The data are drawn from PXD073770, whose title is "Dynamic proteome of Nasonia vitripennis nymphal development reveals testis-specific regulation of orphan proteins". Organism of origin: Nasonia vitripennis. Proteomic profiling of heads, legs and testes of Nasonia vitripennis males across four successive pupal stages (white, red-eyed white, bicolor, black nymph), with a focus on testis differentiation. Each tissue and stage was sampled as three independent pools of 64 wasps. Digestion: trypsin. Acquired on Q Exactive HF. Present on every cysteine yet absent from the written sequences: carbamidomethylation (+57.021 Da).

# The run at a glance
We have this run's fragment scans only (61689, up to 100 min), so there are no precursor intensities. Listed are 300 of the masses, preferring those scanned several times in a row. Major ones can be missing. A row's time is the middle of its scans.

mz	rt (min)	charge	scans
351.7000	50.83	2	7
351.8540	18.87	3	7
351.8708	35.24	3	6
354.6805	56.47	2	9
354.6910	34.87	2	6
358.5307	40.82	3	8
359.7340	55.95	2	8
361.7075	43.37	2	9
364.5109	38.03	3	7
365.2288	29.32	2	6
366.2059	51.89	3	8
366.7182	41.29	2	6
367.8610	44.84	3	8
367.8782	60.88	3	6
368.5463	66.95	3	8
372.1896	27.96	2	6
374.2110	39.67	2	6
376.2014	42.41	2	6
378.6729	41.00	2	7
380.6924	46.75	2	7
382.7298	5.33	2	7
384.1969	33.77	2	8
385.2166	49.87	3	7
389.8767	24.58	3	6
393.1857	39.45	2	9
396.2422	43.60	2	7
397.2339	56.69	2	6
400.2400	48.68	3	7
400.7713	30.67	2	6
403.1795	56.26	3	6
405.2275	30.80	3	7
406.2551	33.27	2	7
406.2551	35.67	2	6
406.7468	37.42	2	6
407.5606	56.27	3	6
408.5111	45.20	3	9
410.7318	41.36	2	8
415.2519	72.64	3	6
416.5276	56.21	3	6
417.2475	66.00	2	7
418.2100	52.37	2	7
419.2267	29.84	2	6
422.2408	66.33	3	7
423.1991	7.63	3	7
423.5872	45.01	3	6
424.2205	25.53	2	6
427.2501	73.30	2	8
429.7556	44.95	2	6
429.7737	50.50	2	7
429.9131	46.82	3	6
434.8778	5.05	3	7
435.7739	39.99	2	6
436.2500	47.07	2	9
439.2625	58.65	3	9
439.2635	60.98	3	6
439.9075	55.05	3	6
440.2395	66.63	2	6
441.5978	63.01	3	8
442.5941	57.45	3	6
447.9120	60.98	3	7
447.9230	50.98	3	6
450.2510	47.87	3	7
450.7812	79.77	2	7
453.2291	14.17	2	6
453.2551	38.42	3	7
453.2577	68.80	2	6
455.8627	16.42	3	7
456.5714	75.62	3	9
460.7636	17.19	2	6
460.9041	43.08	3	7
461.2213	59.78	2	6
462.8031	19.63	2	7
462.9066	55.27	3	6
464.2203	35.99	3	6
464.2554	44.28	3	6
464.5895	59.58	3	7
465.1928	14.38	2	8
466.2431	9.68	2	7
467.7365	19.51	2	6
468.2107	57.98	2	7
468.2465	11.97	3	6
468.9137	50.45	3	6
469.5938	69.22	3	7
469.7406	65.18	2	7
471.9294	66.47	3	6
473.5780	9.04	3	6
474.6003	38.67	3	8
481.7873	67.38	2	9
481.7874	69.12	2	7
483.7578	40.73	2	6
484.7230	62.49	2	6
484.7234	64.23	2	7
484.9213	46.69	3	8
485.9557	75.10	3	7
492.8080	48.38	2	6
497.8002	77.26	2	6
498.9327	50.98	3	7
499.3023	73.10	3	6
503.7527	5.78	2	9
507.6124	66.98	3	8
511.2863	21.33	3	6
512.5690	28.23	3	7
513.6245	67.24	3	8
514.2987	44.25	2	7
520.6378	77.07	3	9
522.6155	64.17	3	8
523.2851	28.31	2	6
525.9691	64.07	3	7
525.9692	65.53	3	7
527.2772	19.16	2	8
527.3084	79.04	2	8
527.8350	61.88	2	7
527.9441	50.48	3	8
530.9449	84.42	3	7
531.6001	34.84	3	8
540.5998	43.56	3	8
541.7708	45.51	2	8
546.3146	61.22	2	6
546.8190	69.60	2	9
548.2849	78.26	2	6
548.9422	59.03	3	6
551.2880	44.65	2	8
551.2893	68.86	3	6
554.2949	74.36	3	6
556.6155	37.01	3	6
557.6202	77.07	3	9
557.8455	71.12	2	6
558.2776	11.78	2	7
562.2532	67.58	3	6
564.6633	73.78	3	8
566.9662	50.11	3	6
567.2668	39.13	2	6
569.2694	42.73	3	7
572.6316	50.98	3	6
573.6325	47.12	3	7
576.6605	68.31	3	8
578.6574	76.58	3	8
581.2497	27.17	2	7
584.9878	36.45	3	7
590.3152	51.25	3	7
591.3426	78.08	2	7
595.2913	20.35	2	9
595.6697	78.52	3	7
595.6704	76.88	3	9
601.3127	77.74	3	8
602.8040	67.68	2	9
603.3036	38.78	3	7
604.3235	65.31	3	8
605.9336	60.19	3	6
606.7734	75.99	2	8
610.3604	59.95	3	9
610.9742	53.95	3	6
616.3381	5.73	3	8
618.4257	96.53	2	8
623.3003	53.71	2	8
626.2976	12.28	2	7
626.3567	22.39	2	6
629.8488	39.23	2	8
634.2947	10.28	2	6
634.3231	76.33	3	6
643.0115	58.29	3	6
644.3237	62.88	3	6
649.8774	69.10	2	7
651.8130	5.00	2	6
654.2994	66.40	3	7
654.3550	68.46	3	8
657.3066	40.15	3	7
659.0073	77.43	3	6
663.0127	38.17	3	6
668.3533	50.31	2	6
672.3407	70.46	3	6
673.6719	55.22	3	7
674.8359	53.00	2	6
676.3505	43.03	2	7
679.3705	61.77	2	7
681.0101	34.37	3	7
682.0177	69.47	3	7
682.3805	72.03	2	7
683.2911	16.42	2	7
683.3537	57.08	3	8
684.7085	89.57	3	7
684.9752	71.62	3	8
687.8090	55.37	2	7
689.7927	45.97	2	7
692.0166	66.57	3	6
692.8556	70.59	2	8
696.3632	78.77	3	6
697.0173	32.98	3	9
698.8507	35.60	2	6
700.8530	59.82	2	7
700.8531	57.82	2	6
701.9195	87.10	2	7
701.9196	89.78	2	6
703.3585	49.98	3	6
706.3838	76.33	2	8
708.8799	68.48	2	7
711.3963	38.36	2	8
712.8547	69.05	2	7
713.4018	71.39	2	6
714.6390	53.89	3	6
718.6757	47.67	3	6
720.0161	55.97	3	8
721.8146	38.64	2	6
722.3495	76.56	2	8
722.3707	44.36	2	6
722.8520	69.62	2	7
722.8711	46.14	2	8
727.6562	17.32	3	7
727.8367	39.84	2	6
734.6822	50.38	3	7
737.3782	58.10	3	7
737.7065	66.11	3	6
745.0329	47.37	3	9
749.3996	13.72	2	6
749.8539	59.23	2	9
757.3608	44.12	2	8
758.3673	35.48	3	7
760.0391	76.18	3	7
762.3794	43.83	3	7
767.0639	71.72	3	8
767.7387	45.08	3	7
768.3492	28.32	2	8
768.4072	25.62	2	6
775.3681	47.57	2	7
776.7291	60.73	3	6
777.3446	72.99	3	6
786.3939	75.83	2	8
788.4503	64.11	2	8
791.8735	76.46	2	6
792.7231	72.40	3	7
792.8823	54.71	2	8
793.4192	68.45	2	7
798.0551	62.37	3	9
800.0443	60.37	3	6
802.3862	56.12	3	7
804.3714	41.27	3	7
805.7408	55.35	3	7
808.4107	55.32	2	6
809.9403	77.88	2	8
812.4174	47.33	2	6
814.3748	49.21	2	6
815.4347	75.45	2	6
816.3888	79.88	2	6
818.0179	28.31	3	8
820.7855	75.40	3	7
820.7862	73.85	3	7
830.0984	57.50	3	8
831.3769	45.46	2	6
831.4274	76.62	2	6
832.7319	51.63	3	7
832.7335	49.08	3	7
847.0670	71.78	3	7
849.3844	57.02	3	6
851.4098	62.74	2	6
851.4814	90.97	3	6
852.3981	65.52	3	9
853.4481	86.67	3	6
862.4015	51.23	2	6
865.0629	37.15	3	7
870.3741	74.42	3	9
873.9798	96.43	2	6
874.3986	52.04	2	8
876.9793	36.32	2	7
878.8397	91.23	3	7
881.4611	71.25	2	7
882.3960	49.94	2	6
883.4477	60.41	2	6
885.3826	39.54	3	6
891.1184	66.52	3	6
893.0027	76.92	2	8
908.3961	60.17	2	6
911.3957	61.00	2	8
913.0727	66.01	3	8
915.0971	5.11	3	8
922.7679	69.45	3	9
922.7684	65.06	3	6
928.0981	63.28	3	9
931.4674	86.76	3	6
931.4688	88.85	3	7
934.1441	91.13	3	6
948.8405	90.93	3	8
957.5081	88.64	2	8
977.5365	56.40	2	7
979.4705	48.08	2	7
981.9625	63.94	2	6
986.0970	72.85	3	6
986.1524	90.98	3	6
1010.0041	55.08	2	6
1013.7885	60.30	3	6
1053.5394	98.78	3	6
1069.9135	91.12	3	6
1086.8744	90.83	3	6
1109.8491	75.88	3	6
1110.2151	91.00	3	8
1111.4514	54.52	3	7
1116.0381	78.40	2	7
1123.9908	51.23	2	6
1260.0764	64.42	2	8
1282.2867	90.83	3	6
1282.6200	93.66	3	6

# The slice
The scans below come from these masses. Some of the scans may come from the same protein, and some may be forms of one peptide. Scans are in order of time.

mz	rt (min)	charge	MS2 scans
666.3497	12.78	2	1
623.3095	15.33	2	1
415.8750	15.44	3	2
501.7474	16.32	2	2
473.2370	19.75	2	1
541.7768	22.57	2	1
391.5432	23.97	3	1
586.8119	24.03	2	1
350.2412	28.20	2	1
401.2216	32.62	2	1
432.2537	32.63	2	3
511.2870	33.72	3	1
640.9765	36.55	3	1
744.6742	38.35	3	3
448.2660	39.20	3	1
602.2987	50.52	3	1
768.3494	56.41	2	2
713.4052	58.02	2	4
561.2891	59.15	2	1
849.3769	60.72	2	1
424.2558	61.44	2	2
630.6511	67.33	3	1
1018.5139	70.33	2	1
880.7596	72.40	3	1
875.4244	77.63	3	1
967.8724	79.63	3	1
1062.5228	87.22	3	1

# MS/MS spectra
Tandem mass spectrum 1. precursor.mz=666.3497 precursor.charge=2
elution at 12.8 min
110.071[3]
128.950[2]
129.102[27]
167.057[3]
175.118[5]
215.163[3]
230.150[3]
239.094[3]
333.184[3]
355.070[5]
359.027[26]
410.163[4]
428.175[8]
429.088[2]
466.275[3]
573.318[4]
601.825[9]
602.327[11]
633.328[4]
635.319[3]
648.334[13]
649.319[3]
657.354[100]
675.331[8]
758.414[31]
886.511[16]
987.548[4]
Assigned peaks: 175.12 = y1 +R; 333.18 = y3 +AS; 758.41 = y7; 886.51 = y8 +K; 987.55 = y9 +T; 573.32 = y11++ +TG; 601.83 = y12++ +G; 675.33 = b7; 428.18 = b5-H2O; 657.35 = precursor-H2O++; 230.15 = internal TK; 602.33 = y12++ M+1
Interpretation: EGTGTKTPQVASR
P(correct): 99%
Source protein: peptidylprolyl isomerase (A0A7M7Q270)

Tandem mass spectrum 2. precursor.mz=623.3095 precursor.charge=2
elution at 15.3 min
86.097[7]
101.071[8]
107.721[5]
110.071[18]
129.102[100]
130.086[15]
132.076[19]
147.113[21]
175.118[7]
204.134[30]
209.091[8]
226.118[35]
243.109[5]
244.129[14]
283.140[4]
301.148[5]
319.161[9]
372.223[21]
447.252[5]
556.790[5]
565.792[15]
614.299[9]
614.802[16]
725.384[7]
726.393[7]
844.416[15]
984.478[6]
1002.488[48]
Assigned peaks: 147.11 = y1 +K; 204.13 = y2 +G; 319.16 = y3 +D; 447.25 = y4 +K; 844.42 = y7 +SYF; 1002.49 = y9 +GT; 565.79 = y10++ +K; 244.13 = b2 +DK; 301.15 = b3 +G; 129.10 = y1-H2O; 130.09 = y1-NH3; 984.48 = y9-H2O; 556.79 = y10-H2O++; 226.12 = b2-H2O; 283.14 = b3-H2O; 614.30 = precursor-H2O++; 614.80 = precursor-NH3++
Interpretation: DKGTSYFKDGK
P(correct): 99%
Source protein: peptidylprolyl isomerase (A0A7M7Q270)

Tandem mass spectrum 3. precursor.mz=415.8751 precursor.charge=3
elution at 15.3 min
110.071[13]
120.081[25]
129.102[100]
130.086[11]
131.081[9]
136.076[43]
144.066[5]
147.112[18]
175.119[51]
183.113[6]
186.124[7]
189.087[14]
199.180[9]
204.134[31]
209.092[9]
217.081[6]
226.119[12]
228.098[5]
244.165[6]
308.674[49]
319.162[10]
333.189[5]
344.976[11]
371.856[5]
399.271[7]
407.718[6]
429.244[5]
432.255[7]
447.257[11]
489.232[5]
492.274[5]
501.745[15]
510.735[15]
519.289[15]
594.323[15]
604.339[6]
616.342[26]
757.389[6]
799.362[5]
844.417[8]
Same neutral mass as scan 2, in a different charge state and at about the same time. Shared peaks include that scan's y1, y2, y3, y4 and y7.
Assigned peaks: 147.11 = y1 +K; 204.13 = y2 +G; 319.16 = y3 +D; 447.26 = y4 +K; 594.32 = y5 +F; 757.39 = y6 +Y; 844.42 = y7 +S; 501.75 = y9++ +GT; 489.23 = b5; 799.36 = b7 +YF; 129.10 = y1-H2O; 130.09 = y1-NH3; 186.12 = y2-H2O; 429.24 = y4-H2O; 226.12 = b2-H2O; 120.08 = immonium F; 136.08 = immonium Y
Interpretation: DKGTSYFKDGK
P(correct): 99%
Source protein: peptidylprolyl isomerase (A0A7M7Q270)

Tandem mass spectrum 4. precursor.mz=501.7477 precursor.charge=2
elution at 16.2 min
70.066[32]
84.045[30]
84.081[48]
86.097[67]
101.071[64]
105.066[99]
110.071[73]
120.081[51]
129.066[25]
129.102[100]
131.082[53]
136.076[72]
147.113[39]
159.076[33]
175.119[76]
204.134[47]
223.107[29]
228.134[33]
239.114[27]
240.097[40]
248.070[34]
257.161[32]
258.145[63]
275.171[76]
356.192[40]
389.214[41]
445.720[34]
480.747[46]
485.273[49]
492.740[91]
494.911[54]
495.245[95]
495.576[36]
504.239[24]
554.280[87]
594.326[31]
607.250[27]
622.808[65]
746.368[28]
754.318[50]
Against scan 3, this peptide measures about 243.12 Da lighter. The peaks in common include scan 3's y1, y2 and y5.
Assigned peaks: 147.11 = y1 +K; 204.13 = y2 +G; 594.33 = y5 +FKD; 159.08 = b2 +GT; 129.10 = y1-H2O; 131.08 = a2; 492.74 = precursor-H2O++; 84.08 = immonium K-NH3; 120.08 = immonium F; 136.08 = immonium Y
Interpretation: GTSYFKDGK
P(correct): 80%
Source protein: peptidylprolyl isomerase (A0A7M7Q270), if the peptide is right

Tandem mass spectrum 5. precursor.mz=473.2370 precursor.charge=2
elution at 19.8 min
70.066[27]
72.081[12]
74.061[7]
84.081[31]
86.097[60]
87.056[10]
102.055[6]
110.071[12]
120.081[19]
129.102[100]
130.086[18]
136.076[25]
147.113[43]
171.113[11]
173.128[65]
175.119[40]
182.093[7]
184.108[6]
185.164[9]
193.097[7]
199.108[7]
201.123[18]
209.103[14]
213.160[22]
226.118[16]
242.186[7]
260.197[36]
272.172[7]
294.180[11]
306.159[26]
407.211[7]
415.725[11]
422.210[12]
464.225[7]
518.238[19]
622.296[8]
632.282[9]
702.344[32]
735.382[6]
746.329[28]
Against scan 2, the neutral mass is about 300.14 Da lighter. Shared peaks include that scan's y1. Shifted by that mass, divided by the ion's charge: that scan's y9 to 702.34 (y6 here), y10++ to 415.73 (y7++ here).
Assigned peaks: 147.11 = y1 +K; 294.18 = y2 +F; 702.34 = y6; 415.73 = y7++ +K; 129.10 = y1-H2O; 130.09 = y1-NH3; 407.21 = y7-NH3++; 226.12 = b2-H2O; 464.23 = precursor-H2O++; 74.06 = immonium T; 84.08 = immonium K-NH3; 120.08 = immonium F; 136.08 = immonium Y
Interpretation: DKGTSYFK
P(correct): 99%
Source protein: peptidylprolyl isomerase (A0A7M7Q270)

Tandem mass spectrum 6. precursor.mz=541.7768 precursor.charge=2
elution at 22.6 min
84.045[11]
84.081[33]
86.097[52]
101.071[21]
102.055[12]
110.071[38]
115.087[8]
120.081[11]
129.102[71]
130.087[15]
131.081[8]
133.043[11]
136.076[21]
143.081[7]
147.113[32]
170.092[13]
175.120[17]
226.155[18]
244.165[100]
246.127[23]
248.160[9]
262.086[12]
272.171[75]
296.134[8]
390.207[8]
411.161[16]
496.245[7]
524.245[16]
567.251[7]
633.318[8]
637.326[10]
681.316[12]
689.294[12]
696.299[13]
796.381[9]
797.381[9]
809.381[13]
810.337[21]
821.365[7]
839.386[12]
Assigned peaks: 147.11 = y1 +K; 244.17 = y2 +P; 296.13 = b3 +SAH; 411.16 = b4 +D; 524.25 = b5 +I; 637.33 = b6 +L; 839.39 = b8 +SD; 129.10 = y1-H2O; 130.09 = y1-NH3; 226.16 = y2-H2O; 131.08 = a2; 84.08 = immonium K-NH3; 86.10 = immonium L/I; 110.07 = immonium H
Interpretation: SAHDILSDPK
P(correct): 99%
Source protein: Spliceosome-associated protein CWC27 homolog (A0A7M7T9Y1)

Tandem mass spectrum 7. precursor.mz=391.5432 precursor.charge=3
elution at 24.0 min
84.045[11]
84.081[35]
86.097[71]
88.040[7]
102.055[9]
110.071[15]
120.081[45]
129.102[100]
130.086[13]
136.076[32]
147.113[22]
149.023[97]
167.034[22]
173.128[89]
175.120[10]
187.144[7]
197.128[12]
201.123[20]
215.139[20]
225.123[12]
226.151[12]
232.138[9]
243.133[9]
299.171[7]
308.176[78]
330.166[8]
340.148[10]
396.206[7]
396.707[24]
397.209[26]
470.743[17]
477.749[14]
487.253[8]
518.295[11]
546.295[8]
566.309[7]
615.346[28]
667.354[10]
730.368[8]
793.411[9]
Assigned peaks: 147.11 = y1 +K; 518.30 = y4 +KNE; 615.35 = y5 +P; 308.18 = y5++; 730.37 = y6 +D; 201.12 = b2 +SL; 330.17 = b3 +E; 129.10 = y1-H2O; 130.09 = y1-NH3; 299.17 = y5-H2O++; 477.75 = y8-H2O++; 173.13 = a2; 84.05 = immonium E-H2O; 84.08 = immonium K-NH3; 86.10 = immonium L/I; 88.04 = immonium D; 102.06 = immonium E
Interpretation: SLELDPKNEK
P(correct): 99%
Source protein: peptidylprolyl isomerase (A0A7M7Q270)

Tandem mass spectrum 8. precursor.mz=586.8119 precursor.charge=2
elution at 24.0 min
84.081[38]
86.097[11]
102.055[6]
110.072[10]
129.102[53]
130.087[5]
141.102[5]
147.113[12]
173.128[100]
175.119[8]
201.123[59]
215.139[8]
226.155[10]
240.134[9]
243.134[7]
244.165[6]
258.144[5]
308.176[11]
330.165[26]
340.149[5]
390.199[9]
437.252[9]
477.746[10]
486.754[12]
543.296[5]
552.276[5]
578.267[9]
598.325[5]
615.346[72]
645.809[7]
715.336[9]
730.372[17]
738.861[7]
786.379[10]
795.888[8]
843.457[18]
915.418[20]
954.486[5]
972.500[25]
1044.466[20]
Same neutral mass as scan 7, in a different charge state and at about the same time. The peaks in common include that scan's b2, b3, y1, y5, y5++ and y6.
Assigned peaks: 147.11 = y1 +K; 390.20 = y3 +NE; 615.35 = y5 +PK; 308.18 = y5++; 730.37 = y6 +D; 843.46 = y7 +L; 972.50 = y8 +E; 486.75 = y8++; 543.30 = y9++ +L; 201.12 = b2 +SL; 330.17 = b3 +E; 129.10 = y1-H2O; 130.09 = y1-NH3; 258.14 = y2-H2O; 598.33 = y5-NH3; 954.49 = y8-H2O; 477.75 = y8-H2O++; 173.13 = a2; 215.14 = internal LE-CO; 226.16 = internal PK; 243.13 = internal LE; 84.08 = immonium K-NH3; 86.10 = immonium L/I; 102.06 = immonium E
Interpretation: SLELDPKNEK
P(correct): 99%
Source protein: peptidylprolyl isomerase (A0A7M7Q270)

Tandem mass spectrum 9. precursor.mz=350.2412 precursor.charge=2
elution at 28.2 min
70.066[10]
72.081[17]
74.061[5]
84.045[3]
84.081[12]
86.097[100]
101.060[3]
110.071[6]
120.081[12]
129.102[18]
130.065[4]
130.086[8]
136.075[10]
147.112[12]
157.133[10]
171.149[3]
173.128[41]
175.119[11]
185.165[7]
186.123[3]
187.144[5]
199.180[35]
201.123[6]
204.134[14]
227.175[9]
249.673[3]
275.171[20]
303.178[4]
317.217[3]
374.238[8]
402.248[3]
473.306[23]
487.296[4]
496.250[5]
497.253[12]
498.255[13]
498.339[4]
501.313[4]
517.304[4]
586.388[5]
Assigned peaks: 147.11 = y1 +K; 204.13 = y2 +G; 275.17 = y3 +A; 374.24 = y4 +V; 473.31 = y5 +V; 586.39 = y6 +I; 227.18 = b2 +II; 129.10 = y1-H2O; 130.09 = y1-NH3; 186.12 = y2-H2O; 199.18 = a2; 72.08 = immonium V; 84.08 = immonium K-NH3; 86.10 = immonium L/I
Interpretation: IIVVAGK
P(correct): 99%
Source protein: type I protein arginine methyltransferase (A0A7M7Q787)

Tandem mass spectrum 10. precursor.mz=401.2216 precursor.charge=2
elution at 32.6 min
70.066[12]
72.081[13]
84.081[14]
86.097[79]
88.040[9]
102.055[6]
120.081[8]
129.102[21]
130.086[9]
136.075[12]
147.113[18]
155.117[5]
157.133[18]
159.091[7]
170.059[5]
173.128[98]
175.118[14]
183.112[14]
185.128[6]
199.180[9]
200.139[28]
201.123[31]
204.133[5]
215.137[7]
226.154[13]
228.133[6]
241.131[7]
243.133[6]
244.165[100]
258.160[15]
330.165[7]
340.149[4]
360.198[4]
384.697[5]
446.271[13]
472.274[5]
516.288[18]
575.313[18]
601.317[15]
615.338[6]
Against scan 7, this peptide measures about 371.18 Da lighter. Recurring here: scan 7's b2, b3 and y1. Shifted by that mass: that scan's y5 to 244.17 (y2 here).
Assigned peaks: 147.11 = y1 +K; 244.17 = y2 +P; 472.27 = y4 +LD; 601.32 = y5 +E; 201.12 = b2 +SL; 330.17 = b3 +E; 129.10 = y1-H2O; 130.09 = y1-NH3; 226.15 = y2-H2O; 183.11 = b2-H2O; 173.13 = a2; 215.14 = internal LE-CO; 243.13 = internal LE; 70.07 = immonium P; 84.08 = immonium K-NH3; 86.10 = immonium L/I; 88.04 = immonium D; 102.06 = immonium E
Interpretation: SLELDPK
P(correct): 98%
Source protein: peptidylprolyl isomerase (A0A7M7Q270)

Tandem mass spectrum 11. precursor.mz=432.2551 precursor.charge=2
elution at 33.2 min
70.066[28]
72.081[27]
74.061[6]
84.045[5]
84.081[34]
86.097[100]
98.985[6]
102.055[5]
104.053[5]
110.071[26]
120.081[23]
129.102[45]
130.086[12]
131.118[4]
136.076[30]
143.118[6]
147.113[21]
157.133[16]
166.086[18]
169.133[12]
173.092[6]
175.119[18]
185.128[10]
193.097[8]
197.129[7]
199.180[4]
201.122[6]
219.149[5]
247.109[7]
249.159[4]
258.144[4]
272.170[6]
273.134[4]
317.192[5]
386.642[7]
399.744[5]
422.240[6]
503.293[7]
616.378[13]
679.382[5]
Assigned peaks: 147.11 = y1 +K; 422.24 = y3 +FQ; 679.38 = y6 +TGV; 185.13 = b2 +IA; 129.10 = y1-H2O; 130.09 = y1-NH3; 258.14 = y2-NH3; 157.13 = a2; 72.08 = immonium V; 74.06 = immonium T; 84.05 = immonium Q-NH3; 84.08 = immonium K-NH3; 86.10 = immonium L/I; 120.08 = immonium F
Interpretation: IATGVFQK
P(correct): 35%
Source protein: Phosphodiesterase (A0A7M7QCE5), if the peptide is right

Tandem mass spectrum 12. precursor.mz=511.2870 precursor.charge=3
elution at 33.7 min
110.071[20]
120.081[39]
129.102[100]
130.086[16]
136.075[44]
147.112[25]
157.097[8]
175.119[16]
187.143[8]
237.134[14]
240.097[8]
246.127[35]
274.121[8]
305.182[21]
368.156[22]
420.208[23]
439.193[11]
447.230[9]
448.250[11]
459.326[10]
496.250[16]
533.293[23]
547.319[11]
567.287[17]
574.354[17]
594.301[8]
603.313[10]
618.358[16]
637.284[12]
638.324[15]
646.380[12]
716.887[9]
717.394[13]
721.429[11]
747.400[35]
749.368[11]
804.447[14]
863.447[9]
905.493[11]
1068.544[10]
Assigned peaks: 147.11 = y1 +K; 305.18 = y3 +GT; 420.21 = y4 +D; 533.29 = y5 +L; 646.38 = y6 +L; 804.45 = y8 +GT; 905.49 = y9 +T; 1068.54 = y10 +Y; 603.31 = y11++ +H; 716.89 = y13++ +KV; 129.10 = y1-H2O; 130.09 = y1-NH3; 594.30 = y11-H2O++; 110.07 = immonium H; 136.08 = immonium Y; 717.39 = y13++ M+1
Interpretation: VKVHYTGTLLDGTK
P(correct): 99%
Source protein: peptidylprolyl isomerase (A0A7M7Q270)

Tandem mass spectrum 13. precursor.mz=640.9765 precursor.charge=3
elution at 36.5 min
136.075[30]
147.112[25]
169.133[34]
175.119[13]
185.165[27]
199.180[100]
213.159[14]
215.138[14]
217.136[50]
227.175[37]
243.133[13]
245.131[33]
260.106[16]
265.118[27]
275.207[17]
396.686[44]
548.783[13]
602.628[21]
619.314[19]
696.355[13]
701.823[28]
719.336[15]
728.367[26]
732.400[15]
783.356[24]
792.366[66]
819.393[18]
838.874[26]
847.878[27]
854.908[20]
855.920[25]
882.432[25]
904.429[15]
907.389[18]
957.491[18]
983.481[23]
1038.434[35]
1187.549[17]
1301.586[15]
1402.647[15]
Assigned peaks: 147.11 = y1 +K; 275.21 = y2 +K; 957.49 = y7; 1187.55 = y9 +DD; 1301.59 = y10 +N; 1402.65 = y11 +T; 701.82 = y11++; 783.36 = y12++ +Y; 847.88 = y13++ +E; 904.43 = y14++ +I; 227.18 = b2 +II; 838.87 = y13-H2O++; 199.18 = a2; 136.08 = immonium Y
Interpretation: IIEYTNDDYDFKEKK
P(correct): 99%
Source protein: peptidylprolyl isomerase (A0A7M7Q270)

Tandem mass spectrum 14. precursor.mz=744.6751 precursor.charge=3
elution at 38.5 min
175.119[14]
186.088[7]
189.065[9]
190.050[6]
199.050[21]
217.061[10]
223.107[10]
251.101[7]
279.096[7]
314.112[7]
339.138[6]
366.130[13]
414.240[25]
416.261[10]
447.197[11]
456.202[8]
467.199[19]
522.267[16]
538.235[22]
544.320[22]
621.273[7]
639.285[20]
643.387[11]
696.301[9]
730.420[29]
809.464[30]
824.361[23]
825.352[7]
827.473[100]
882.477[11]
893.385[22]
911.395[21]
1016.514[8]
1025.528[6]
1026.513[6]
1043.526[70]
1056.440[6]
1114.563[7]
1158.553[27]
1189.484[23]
Assigned peaks: no ion series assigned
Interpretation: no peptide assigned

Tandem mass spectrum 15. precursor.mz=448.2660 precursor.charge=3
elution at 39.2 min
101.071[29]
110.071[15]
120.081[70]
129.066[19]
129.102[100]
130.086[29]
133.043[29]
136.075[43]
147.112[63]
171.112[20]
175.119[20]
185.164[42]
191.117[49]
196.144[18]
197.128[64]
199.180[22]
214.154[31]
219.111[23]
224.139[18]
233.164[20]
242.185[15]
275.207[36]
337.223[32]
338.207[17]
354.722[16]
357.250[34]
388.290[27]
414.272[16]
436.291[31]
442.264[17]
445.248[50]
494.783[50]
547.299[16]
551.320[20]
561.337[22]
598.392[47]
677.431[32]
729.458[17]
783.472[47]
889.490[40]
Assigned peaks: 147.11 = y1 +K; 275.21 = y2 +K; 388.29 = y3 +I; 729.46 = y6 +NNL; 889.49 = y7 +C; 445.25 = y7++; 494.78 = y8++ +V; 551.32 = y9++ +I; 129.10 = y1-H2O; 130.09 = y1-NH3; 598.39 = y5-NH3; 224.14 = b2-H2O; 337.22 = b3-H2O; 338.21 = b3-NH3; 436.29 = b4-H2O; 101.07 = a1; 214.15 = a2; 442.26 = precursor-H2O+++; 242.19 = internal IK; 133.04 = immonium C(cam)
Interpretation: QIIVCNNLIKK
P(correct): 99%
Source protein: peptidylprolyl isomerase (A0A7M7Q270)

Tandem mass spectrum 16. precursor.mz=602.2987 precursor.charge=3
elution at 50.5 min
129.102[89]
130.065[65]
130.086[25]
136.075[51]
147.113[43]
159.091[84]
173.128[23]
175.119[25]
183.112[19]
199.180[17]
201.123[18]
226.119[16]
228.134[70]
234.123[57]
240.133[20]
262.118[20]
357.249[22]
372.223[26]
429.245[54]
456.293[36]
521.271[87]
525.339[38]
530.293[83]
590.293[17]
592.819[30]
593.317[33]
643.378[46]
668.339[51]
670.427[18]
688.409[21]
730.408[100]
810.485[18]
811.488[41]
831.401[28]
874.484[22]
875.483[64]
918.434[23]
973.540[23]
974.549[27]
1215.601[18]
Assigned peaks: 147.11 = y1 +K; 372.22 = y3 +PQ; 429.25 = y4 +G; 530.29 = y5 +T; 643.38 = y6 +L; 730.41 = y7 +S; 1215.60 = y11; 262.12 = b2 +NF; 590.29 = b5 +EKA; 129.10 = y1-H2O; 130.09 = y1-NH3; 234.12 = a2; 159.09 = immonium W
Interpretation: NFEKAPDSWSLTGPQK
P(correct): 99%
Source protein: peptidylprolyl isomerase (A0A7M7Q270)

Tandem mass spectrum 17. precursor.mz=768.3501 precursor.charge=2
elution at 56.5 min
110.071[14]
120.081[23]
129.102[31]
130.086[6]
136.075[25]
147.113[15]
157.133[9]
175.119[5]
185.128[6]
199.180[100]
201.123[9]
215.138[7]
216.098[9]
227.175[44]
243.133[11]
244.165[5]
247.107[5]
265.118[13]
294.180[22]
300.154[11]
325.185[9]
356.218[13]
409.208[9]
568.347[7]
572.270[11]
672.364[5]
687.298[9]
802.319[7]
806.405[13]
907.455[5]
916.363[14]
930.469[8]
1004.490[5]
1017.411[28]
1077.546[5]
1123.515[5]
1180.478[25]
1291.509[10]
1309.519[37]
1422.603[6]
Against scan 13, this peptide measures about 385.22 Da lighter. The peaks in common include scan 13's b2 and y1. Shifted by that mass: scan 13's y7 to 572.27 (y4 here), y9 to 802.32 (y6 here), y10 to 916.36 (y7 here), y11 to 1017.41 (y8 here).
Assigned peaks: 147.11 = y1 +K; 294.18 = y2 +F; 409.21 = y3 +D; 572.27 = y4 +Y; 687.30 = y5 +D; 802.32 = y6 +D; 916.36 = y7 +N; 1017.41 = y8 +T; 1180.48 = y9 +Y; 1309.52 = y10 +E; 1422.60 = y11 +I; 227.18 = b2 +II; 356.22 = b3 +E; 129.10 = y1-H2O; 130.09 = y1-NH3; 1291.51 = y10-H2O; 199.18 = a2; 215.14 = internal IE-CO; 216.10 = internal TN; 243.13 = internal IE; 247.11 = internal YT-H2O; 265.12 = internal YT; 120.08 = immonium F; 136.08 = immonium Y
Interpretation: IIEYTNDDYDFK
P(correct): 99%
Source protein: peptidylprolyl isomerase (A0A7M7Q270)

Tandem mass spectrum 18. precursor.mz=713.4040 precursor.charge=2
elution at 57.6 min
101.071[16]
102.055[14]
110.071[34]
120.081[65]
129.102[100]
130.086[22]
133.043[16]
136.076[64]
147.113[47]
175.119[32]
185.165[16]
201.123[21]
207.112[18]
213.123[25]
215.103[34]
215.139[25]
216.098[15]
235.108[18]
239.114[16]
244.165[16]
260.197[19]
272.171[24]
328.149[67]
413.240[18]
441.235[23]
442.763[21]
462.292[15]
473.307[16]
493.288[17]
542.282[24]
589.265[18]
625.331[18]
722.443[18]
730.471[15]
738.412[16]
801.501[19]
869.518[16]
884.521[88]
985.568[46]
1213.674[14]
Assigned peaks: 147.11 = y1 +K; 260.20 = y2 +L; 473.31 = y5 +GGV; 884.52 = y9; 442.76 = y9++; 985.57 = y10 +T; 493.29 = y10++; 1213.67 = y12 +DI; 213.12 = b2 +(+42.01)-AV; 328.15 = b3 +D; 441.24 = b4 +I; 542.28 = b5 +T; 129.10 = y1-H2O; 130.09 = y1-NH3; 413.24 = a4
Interpretation: (+42.01)-AVDITPAKDGGVLK
P(correct): 99%
Source protein: peptidylprolyl isomerase (A0A7M7Q270)

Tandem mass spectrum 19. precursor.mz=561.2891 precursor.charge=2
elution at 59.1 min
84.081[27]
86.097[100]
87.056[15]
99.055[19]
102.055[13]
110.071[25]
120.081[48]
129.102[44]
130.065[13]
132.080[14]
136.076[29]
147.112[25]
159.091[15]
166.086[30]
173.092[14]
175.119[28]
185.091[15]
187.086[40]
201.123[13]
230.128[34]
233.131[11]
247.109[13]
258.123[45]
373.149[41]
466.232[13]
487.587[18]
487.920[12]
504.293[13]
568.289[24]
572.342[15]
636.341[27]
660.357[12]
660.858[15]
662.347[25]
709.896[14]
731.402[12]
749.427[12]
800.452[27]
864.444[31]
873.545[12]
Assigned peaks: 147.11 = y1 +K; 466.23 = y4 +ATM(+15.99); 636.34 = y6 +GI; 749.43 = y7 +I; 864.44 = y8 +D; 258.12 = b2 +AW; 373.15 = b3 +D; 129.10 = y1-H2O; 572.34 = y6-CH4SO; 731.40 = y7-H2O; 800.45 = y8-CH4SO; 230.13 = a2; 84.08 = immonium K-NH3; 86.10 = immonium L/I; 159.09 = immonium W
Interpretation: AWDIGIATM(+15.99)K
P(correct): 99%
Source protein: peptidylprolyl isomerase (A0A7M7Q270)

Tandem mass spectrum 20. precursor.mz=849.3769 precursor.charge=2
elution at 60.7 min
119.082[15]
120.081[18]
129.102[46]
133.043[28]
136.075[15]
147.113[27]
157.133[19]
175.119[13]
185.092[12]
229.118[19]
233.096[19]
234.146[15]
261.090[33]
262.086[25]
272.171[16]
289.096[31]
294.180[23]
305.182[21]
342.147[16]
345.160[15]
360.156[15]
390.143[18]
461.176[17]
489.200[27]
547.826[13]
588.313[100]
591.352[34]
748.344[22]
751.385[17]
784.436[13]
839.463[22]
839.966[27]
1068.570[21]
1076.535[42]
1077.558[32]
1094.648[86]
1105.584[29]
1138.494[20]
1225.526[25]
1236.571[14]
Assigned peaks: 147.11 = y1 +K; 234.15 = y2 +S; 305.18 = y3 +A; 588.31 = y5 +PW; 748.34 = y6 +C; 1138.49 = y10; 1225.53 = y11 +S; 345.16 = b3 +AIC; 129.10 = y1-H2O; 157.13 = a2; 120.08 = immonium F; 133.04 = immonium C(cam)
Interpretation: AICQSGDAFCPWASK
P(correct): 98%
Source protein: Carboxylic ester hydrolase (100124192, A0A7M6UDJ1)
Probable second peptide in the scan: EMVELPLRHPSLFK [z=2] - 261.09 = b2; 294.18 = y2; 360.16 = b3; 489.20 = b4; 591.35 = y5; 1094.65 = y9; 1105.58 = b9

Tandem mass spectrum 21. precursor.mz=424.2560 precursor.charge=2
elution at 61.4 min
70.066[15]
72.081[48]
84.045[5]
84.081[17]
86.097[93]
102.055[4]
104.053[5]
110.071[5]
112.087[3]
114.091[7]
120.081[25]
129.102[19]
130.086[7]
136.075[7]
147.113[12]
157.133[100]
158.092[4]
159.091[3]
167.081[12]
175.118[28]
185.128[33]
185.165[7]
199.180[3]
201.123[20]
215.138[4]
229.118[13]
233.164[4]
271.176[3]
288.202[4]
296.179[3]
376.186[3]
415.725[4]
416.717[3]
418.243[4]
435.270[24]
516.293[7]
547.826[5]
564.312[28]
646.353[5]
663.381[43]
Assigned peaks: 175.12 = y1 +R; 288.20 = y2 +L; 435.27 = y3 +F; 564.31 = y4 +E; 663.38 = y5 +V; 185.13 = b2 +AI; 158.09 = y1-NH3; 271.18 = y2-NH3; 418.24 = y3-NH3; 646.35 = y5-NH3; 157.13 = a2; 201.12 = internal VE-CO; 229.12 = internal VE; 376.19 = internal VEF; 72.08 = immonium V; 84.05 = immonium E-H2O; 86.10 = immonium L/I; 102.06 = immonium E; 112.09 = immonium R-NH3; 120.08 = immonium F
Interpretation: AIVEFLR
P(correct): 90%
Also possible: ALVEFLR 5%
These differ only by I and L, which have the same mass.
Source protein: Carboxylic ester hydrolase (100124192, A0A7M6UDJ1)

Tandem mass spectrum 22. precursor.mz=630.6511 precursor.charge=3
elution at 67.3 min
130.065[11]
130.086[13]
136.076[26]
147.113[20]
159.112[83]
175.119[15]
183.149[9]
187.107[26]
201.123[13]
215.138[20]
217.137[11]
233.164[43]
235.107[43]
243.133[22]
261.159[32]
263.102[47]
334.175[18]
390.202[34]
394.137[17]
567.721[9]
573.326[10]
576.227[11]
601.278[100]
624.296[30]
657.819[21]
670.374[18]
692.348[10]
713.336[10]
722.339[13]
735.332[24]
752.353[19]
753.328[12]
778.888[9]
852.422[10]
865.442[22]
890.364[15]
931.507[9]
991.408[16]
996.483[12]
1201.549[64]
Assigned peaks: 147.11 = y1 +K; 890.36 = y7; 991.41 = y8 +T; 1201.55 = y10 +PL; 601.28 = y10++; 657.82 = y11++ +I; 722.34 = y12++ +E; 778.89 = y13++ +L; 852.42 = y14++ +F; 187.11 = b2 +SV; 334.18 = b3 +F; 130.09 = y1-NH3; 713.34 = y12-H2O++; 159.11 = a2; 215.14 = internal LT; 233.16 = internal FL-CO; 243.13 = internal LE; 261.16 = internal FL; 390.20 = internal FLE
Interpretation: SVFLEIPLTHETECSK
P(correct): 99%
Source protein: type I protein arginine methyltransferase (A0A7M7Q787)

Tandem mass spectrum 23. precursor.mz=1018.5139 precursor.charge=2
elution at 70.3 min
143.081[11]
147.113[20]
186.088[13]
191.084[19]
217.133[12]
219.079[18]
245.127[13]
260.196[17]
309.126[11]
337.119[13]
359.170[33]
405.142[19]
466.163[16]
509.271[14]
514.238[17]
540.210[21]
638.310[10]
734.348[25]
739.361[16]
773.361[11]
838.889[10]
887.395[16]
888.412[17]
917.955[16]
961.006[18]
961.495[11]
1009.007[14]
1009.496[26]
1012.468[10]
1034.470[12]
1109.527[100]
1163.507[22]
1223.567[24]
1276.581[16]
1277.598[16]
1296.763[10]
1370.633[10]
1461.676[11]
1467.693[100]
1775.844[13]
Assigned peaks: 147.11 = y1 +K; 260.20 = y2 +I; 514.24 = b4; 887.40 = b7 +PFE; 1034.47 = b8 +F; 1163.51 = b9 +E; 1276.58 = b10 +L; 1461.68 = b12 +GQ; 838.89 = b14++ +SQ; 1775.84 = b15 +V; 888.41 = b15++; 1009.01 = precursor-H2O++; 1009.50 = precursor-NH3++
Interpretation: DRNQPFEFELGQSQVIK isolated at M+1
P(correct): 99%
Source protein: peptidylprolyl isomerase (A0A7M7Q270)

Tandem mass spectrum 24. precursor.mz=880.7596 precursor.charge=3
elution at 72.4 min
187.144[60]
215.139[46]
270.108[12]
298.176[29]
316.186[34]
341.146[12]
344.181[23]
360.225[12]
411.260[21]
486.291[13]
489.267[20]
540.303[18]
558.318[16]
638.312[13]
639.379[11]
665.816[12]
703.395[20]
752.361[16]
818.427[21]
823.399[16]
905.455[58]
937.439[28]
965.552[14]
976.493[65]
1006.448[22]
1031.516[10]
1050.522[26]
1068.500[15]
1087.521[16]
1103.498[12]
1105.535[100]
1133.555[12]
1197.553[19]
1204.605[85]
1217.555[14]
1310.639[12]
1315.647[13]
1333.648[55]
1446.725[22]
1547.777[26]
Assigned peaks: 638.31 = y6; 752.36 = y7 +N; 823.40 = y8 +A; 937.44 = y9 +N; 1050.52 = y10 +L; 1197.55 = y11 +M(+15.99); 1310.64 = y12 +L; 1006.45 = b9; 1103.50 = b10 +P; 1217.56 = b11 +N; 665.82 = b12++ +I; 1133.56 = y11-CH4SO; 270.11 = b3-H2O; 341.15 = b4-H2O
Interpretation: DATAFEKENPNILM(+15.99)LNANGTGEFK
P(correct): 90%
Source protein: peptidylprolyl isomerase (A0A7M7Q270)
Probable second peptide in the scan: TITLEVEASDTIENVK [z=2] - 215.14 = b2; 316.19 = b3; 360.23 = y3; 489.27 = y4; 703.40 = y6; 818.43 = y7; 905.46 = y8; 976.49 = y9; 1105.54 = y10; 1204.61 = y11; 1333.65 = y12; 1446.73 = y13; 1547.78 = y14

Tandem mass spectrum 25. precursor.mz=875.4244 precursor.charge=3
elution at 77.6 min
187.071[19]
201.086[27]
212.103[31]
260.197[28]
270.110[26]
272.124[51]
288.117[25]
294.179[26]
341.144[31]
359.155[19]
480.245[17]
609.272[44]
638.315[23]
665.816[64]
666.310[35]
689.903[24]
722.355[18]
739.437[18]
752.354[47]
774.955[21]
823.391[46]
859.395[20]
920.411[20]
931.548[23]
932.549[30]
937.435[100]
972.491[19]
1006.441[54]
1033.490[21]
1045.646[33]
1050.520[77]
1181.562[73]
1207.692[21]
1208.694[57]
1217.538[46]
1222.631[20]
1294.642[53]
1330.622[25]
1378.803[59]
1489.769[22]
Relative to scan 24, this peptide measures about 16.01 Da lighter. Shared peaks include scan 24's b9, b11, b12++, y6, y7, y8, y9 and y10. Moved by the same mass: scan 24's y11 to 1181.56, y12 to 1294.64.
Assigned peaks: 294.18 = y2 +FK; 480.25 = y4 +GE; 638.32 = y6 +GT; 752.35 = y7 +N; 823.39 = y8 +A; 937.44 = y9 +N; 1050.52 = y10 +L; 1181.56 = y11 +M; 1294.64 = y12 +L; 187.07 = b2 +DA; 288.12 = b3 +T; 359.16 = b4 +A; 1006.44 = b9; 1217.54 = b11 +PN; 609.27 = b11++; 1330.62 = b12 +I; 665.82 = b12++; 722.36 = b13++ +L; 920.41 = y9-NH3; 1033.49 = y10-NH3; 270.11 = b3-H2O; 341.14 = b4-H2O; 212.10 = internal NP
Interpretation: DATAFEKENPNILMLNANGTGEFK
P(correct): 99%
Source protein: peptidylprolyl isomerase (A0A7M7Q270)

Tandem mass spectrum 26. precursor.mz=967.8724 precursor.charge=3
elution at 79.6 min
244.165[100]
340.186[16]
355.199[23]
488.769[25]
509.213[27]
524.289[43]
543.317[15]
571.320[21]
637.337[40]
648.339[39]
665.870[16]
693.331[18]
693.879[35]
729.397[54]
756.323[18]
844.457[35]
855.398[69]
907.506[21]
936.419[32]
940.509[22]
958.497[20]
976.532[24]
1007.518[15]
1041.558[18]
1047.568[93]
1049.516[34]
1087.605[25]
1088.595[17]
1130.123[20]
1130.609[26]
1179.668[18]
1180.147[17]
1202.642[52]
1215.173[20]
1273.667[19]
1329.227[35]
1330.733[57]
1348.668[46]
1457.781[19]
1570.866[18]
Assigned peaks: 244.17 = y2 +PK; 543.32 = y5 +AVE; 1087.61 = y10; 1202.64 = y11 +D; 1330.73 = y12 +K; 665.87 = y12++; 976.53 = b9; 488.77 = b9++; 1047.57 = b10 +A; 524.29 = b10++; 1273.67 = b12 +PE; 637.34 = b12++; 693.88 = b13++ +L; 1457.78 = b14 +A; 729.40 = b14++; 1570.87 = b15 +I; 907.51 = b17++ +KD; 1130.12 = b21++; 1179.67 = b22++ +V; 1215.17 = b23++ +A; 1329.23 = b25++ +VE; 355.20 = y3-H2O; 340.19 = internal PEL
Interpretation: RGQAHLELAAPELAIKDFQAVVAVEPK isolated at M+1
P(correct): 90%
Source protein: peptidylprolyl isomerase (A0A7M7Q270)

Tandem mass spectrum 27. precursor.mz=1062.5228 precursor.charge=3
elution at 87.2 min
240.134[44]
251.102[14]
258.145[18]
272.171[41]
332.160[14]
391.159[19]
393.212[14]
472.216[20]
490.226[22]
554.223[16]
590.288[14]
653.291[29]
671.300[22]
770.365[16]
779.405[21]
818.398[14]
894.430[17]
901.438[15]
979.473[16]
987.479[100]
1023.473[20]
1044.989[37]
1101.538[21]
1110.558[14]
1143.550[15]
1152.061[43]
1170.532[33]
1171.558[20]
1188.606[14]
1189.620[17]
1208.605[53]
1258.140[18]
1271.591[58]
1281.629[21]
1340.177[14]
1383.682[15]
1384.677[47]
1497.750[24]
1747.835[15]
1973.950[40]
Assigned peaks: 779.41 = y6; 894.43 = y7 +D; 1023.47 = y8 +E; 1170.53 = y9 +F; 1271.59 = y10 +T; 1384.68 = y11 +L; 1497.75 = y12 +L; 1747.84 = y14 +SY; 1973.95 = y16 +PE; 987.48 = y16++; 1044.99 = y17++ +D; 1101.54 = y18++ +I; 1152.06 = y19++ +T; 1208.61 = y20++ +L; 1258.14 = y21++ +V; 258.15 = b3 +VSA; 671.30 = b6 +YSY; 770.37 = b7 +V; 1143.55 = y19-NH3++; 240.13 = b3-H2O; 490.23 = b5-H2O; 653.29 = b6-H2O; 251.10 = internal YS; 391.16 = internal DFQ
Interpretation: VSAYSYVLTIDPESYLLTFEDKNDFQK
P(correct): 99%
Source protein: type I protein arginine methyltransferase (A0A7M7Q787)

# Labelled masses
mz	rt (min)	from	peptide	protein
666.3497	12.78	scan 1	EGTGTKTPQVASR	peptidylprolyl isomerase (A0A7M7Q270)
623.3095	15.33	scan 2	DKGTSYFKDGK	peptidylprolyl isomerase (A0A7M7Q270)
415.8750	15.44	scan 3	DKGTSYFKDGK	peptidylprolyl isomerase (A0A7M7Q270)
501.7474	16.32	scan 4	GTSYFKDGK (uncertain)	peptidylprolyl isomerase (A0A7M7Q270), if the peptide is right
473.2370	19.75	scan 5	DKGTSYFK	peptidylprolyl isomerase (A0A7M7Q270)
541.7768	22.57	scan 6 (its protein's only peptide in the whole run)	SAHDILSDPK	Spliceosome-associated protein CWC27 homolog (A0A7M7T9Y1) (rests on one peptide)
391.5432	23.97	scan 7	SLELDPKNEK	peptidylprolyl isomerase (A0A7M7Q270)
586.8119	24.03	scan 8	SLELDPKNEK	peptidylprolyl isomerase (A0A7M7Q270)
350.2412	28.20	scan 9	IIVVAGK	type I protein arginine methyltransferase (A0A7M7Q787)
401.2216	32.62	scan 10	SLELDPK	peptidylprolyl isomerase (A0A7M7Q270)
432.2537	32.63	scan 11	IATGVFQK (only a guess)	Phosphodiesterase (A0A7M7QCE5), if the peptide is right
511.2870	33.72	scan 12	VKVHYTGTLLDGTK	peptidylprolyl isomerase (A0A7M7Q270)
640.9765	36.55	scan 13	IIEYTNDDYDFKEKK	peptidylprolyl isomerase (A0A7M7Q270)
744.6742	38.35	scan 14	unknown	-
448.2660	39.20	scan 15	QIIVCNNLIKK	peptidylprolyl isomerase (A0A7M7Q270)
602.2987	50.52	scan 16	NFEKAPDSWSLTGPQK	peptidylprolyl isomerase (A0A7M7Q270)
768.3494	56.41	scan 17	IIEYTNDDYDFK	peptidylprolyl isomerase (A0A7M7Q270)
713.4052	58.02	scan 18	(+42.01)-AVDITPAKDGGVLK	peptidylprolyl isomerase (A0A7M7Q270)
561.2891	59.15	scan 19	AWDIGIATM(+15.99)K	peptidylprolyl isomerase (A0A7M7Q270)
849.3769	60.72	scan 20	AICQSGDAFCPWASK	Carboxylic ester hydrolase (A0A7M6UDJ1)
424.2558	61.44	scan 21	AIVEFLR	Carboxylic ester hydrolase (A0A7M6UDJ1)
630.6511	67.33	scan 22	SVFLEIPLTHETECSK	type I protein arginine methyltransferase (A0A7M7Q787)
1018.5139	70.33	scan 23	DRNQPFEFELGQSQVIK isolated at M+1	peptidylprolyl isomerase (A0A7M7Q270)
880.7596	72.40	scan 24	DATAFEKENPNILM(+15.99)LNANGTGEFK	peptidylprolyl isomerase (A0A7M7Q270)
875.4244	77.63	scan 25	DATAFEKENPNILMLNANGTGEFK	peptidylprolyl isomerase (A0A7M7Q270)
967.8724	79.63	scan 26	RGQAHLELAAPELAIKDFQAVVAVEPK isolated at M+1	peptidylprolyl isomerase (A0A7M7Q270)
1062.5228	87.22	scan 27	VSAYSYVLTIDPESYLLTFEDKNDFQK	type I protein arginine methyltransferase (A0A7M7Q787)

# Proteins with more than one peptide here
- Scans 1, 2, 3, 5, 7, 8, 10, 12, 13, 15, 16, 17, 18, 19, 23, 24, 25 and 26: 15 peptides of peptidylprolyl isomerase (A0A7M7Q270). These scans cover residues 2-15, 20-46, 52-78, 231-246, 255-265, 276-290, 327-336, 341-367, 374-384 and 436-459 of its 461 residues. Scan 4 may belong here too.
- Scans 9, 22 and 27: 3 peptides of type I protein arginine methyltransferase (A0A7M7Q787). These scans cover residues 53-95 and 210-216 of its 566 residues.
- Scans 20 and 21: 2 peptides of Carboxylic ester hydrolase (100124192, A0A7M6UDJ1). These scans cover residues 214-228 and 251-257 of its 536 residues.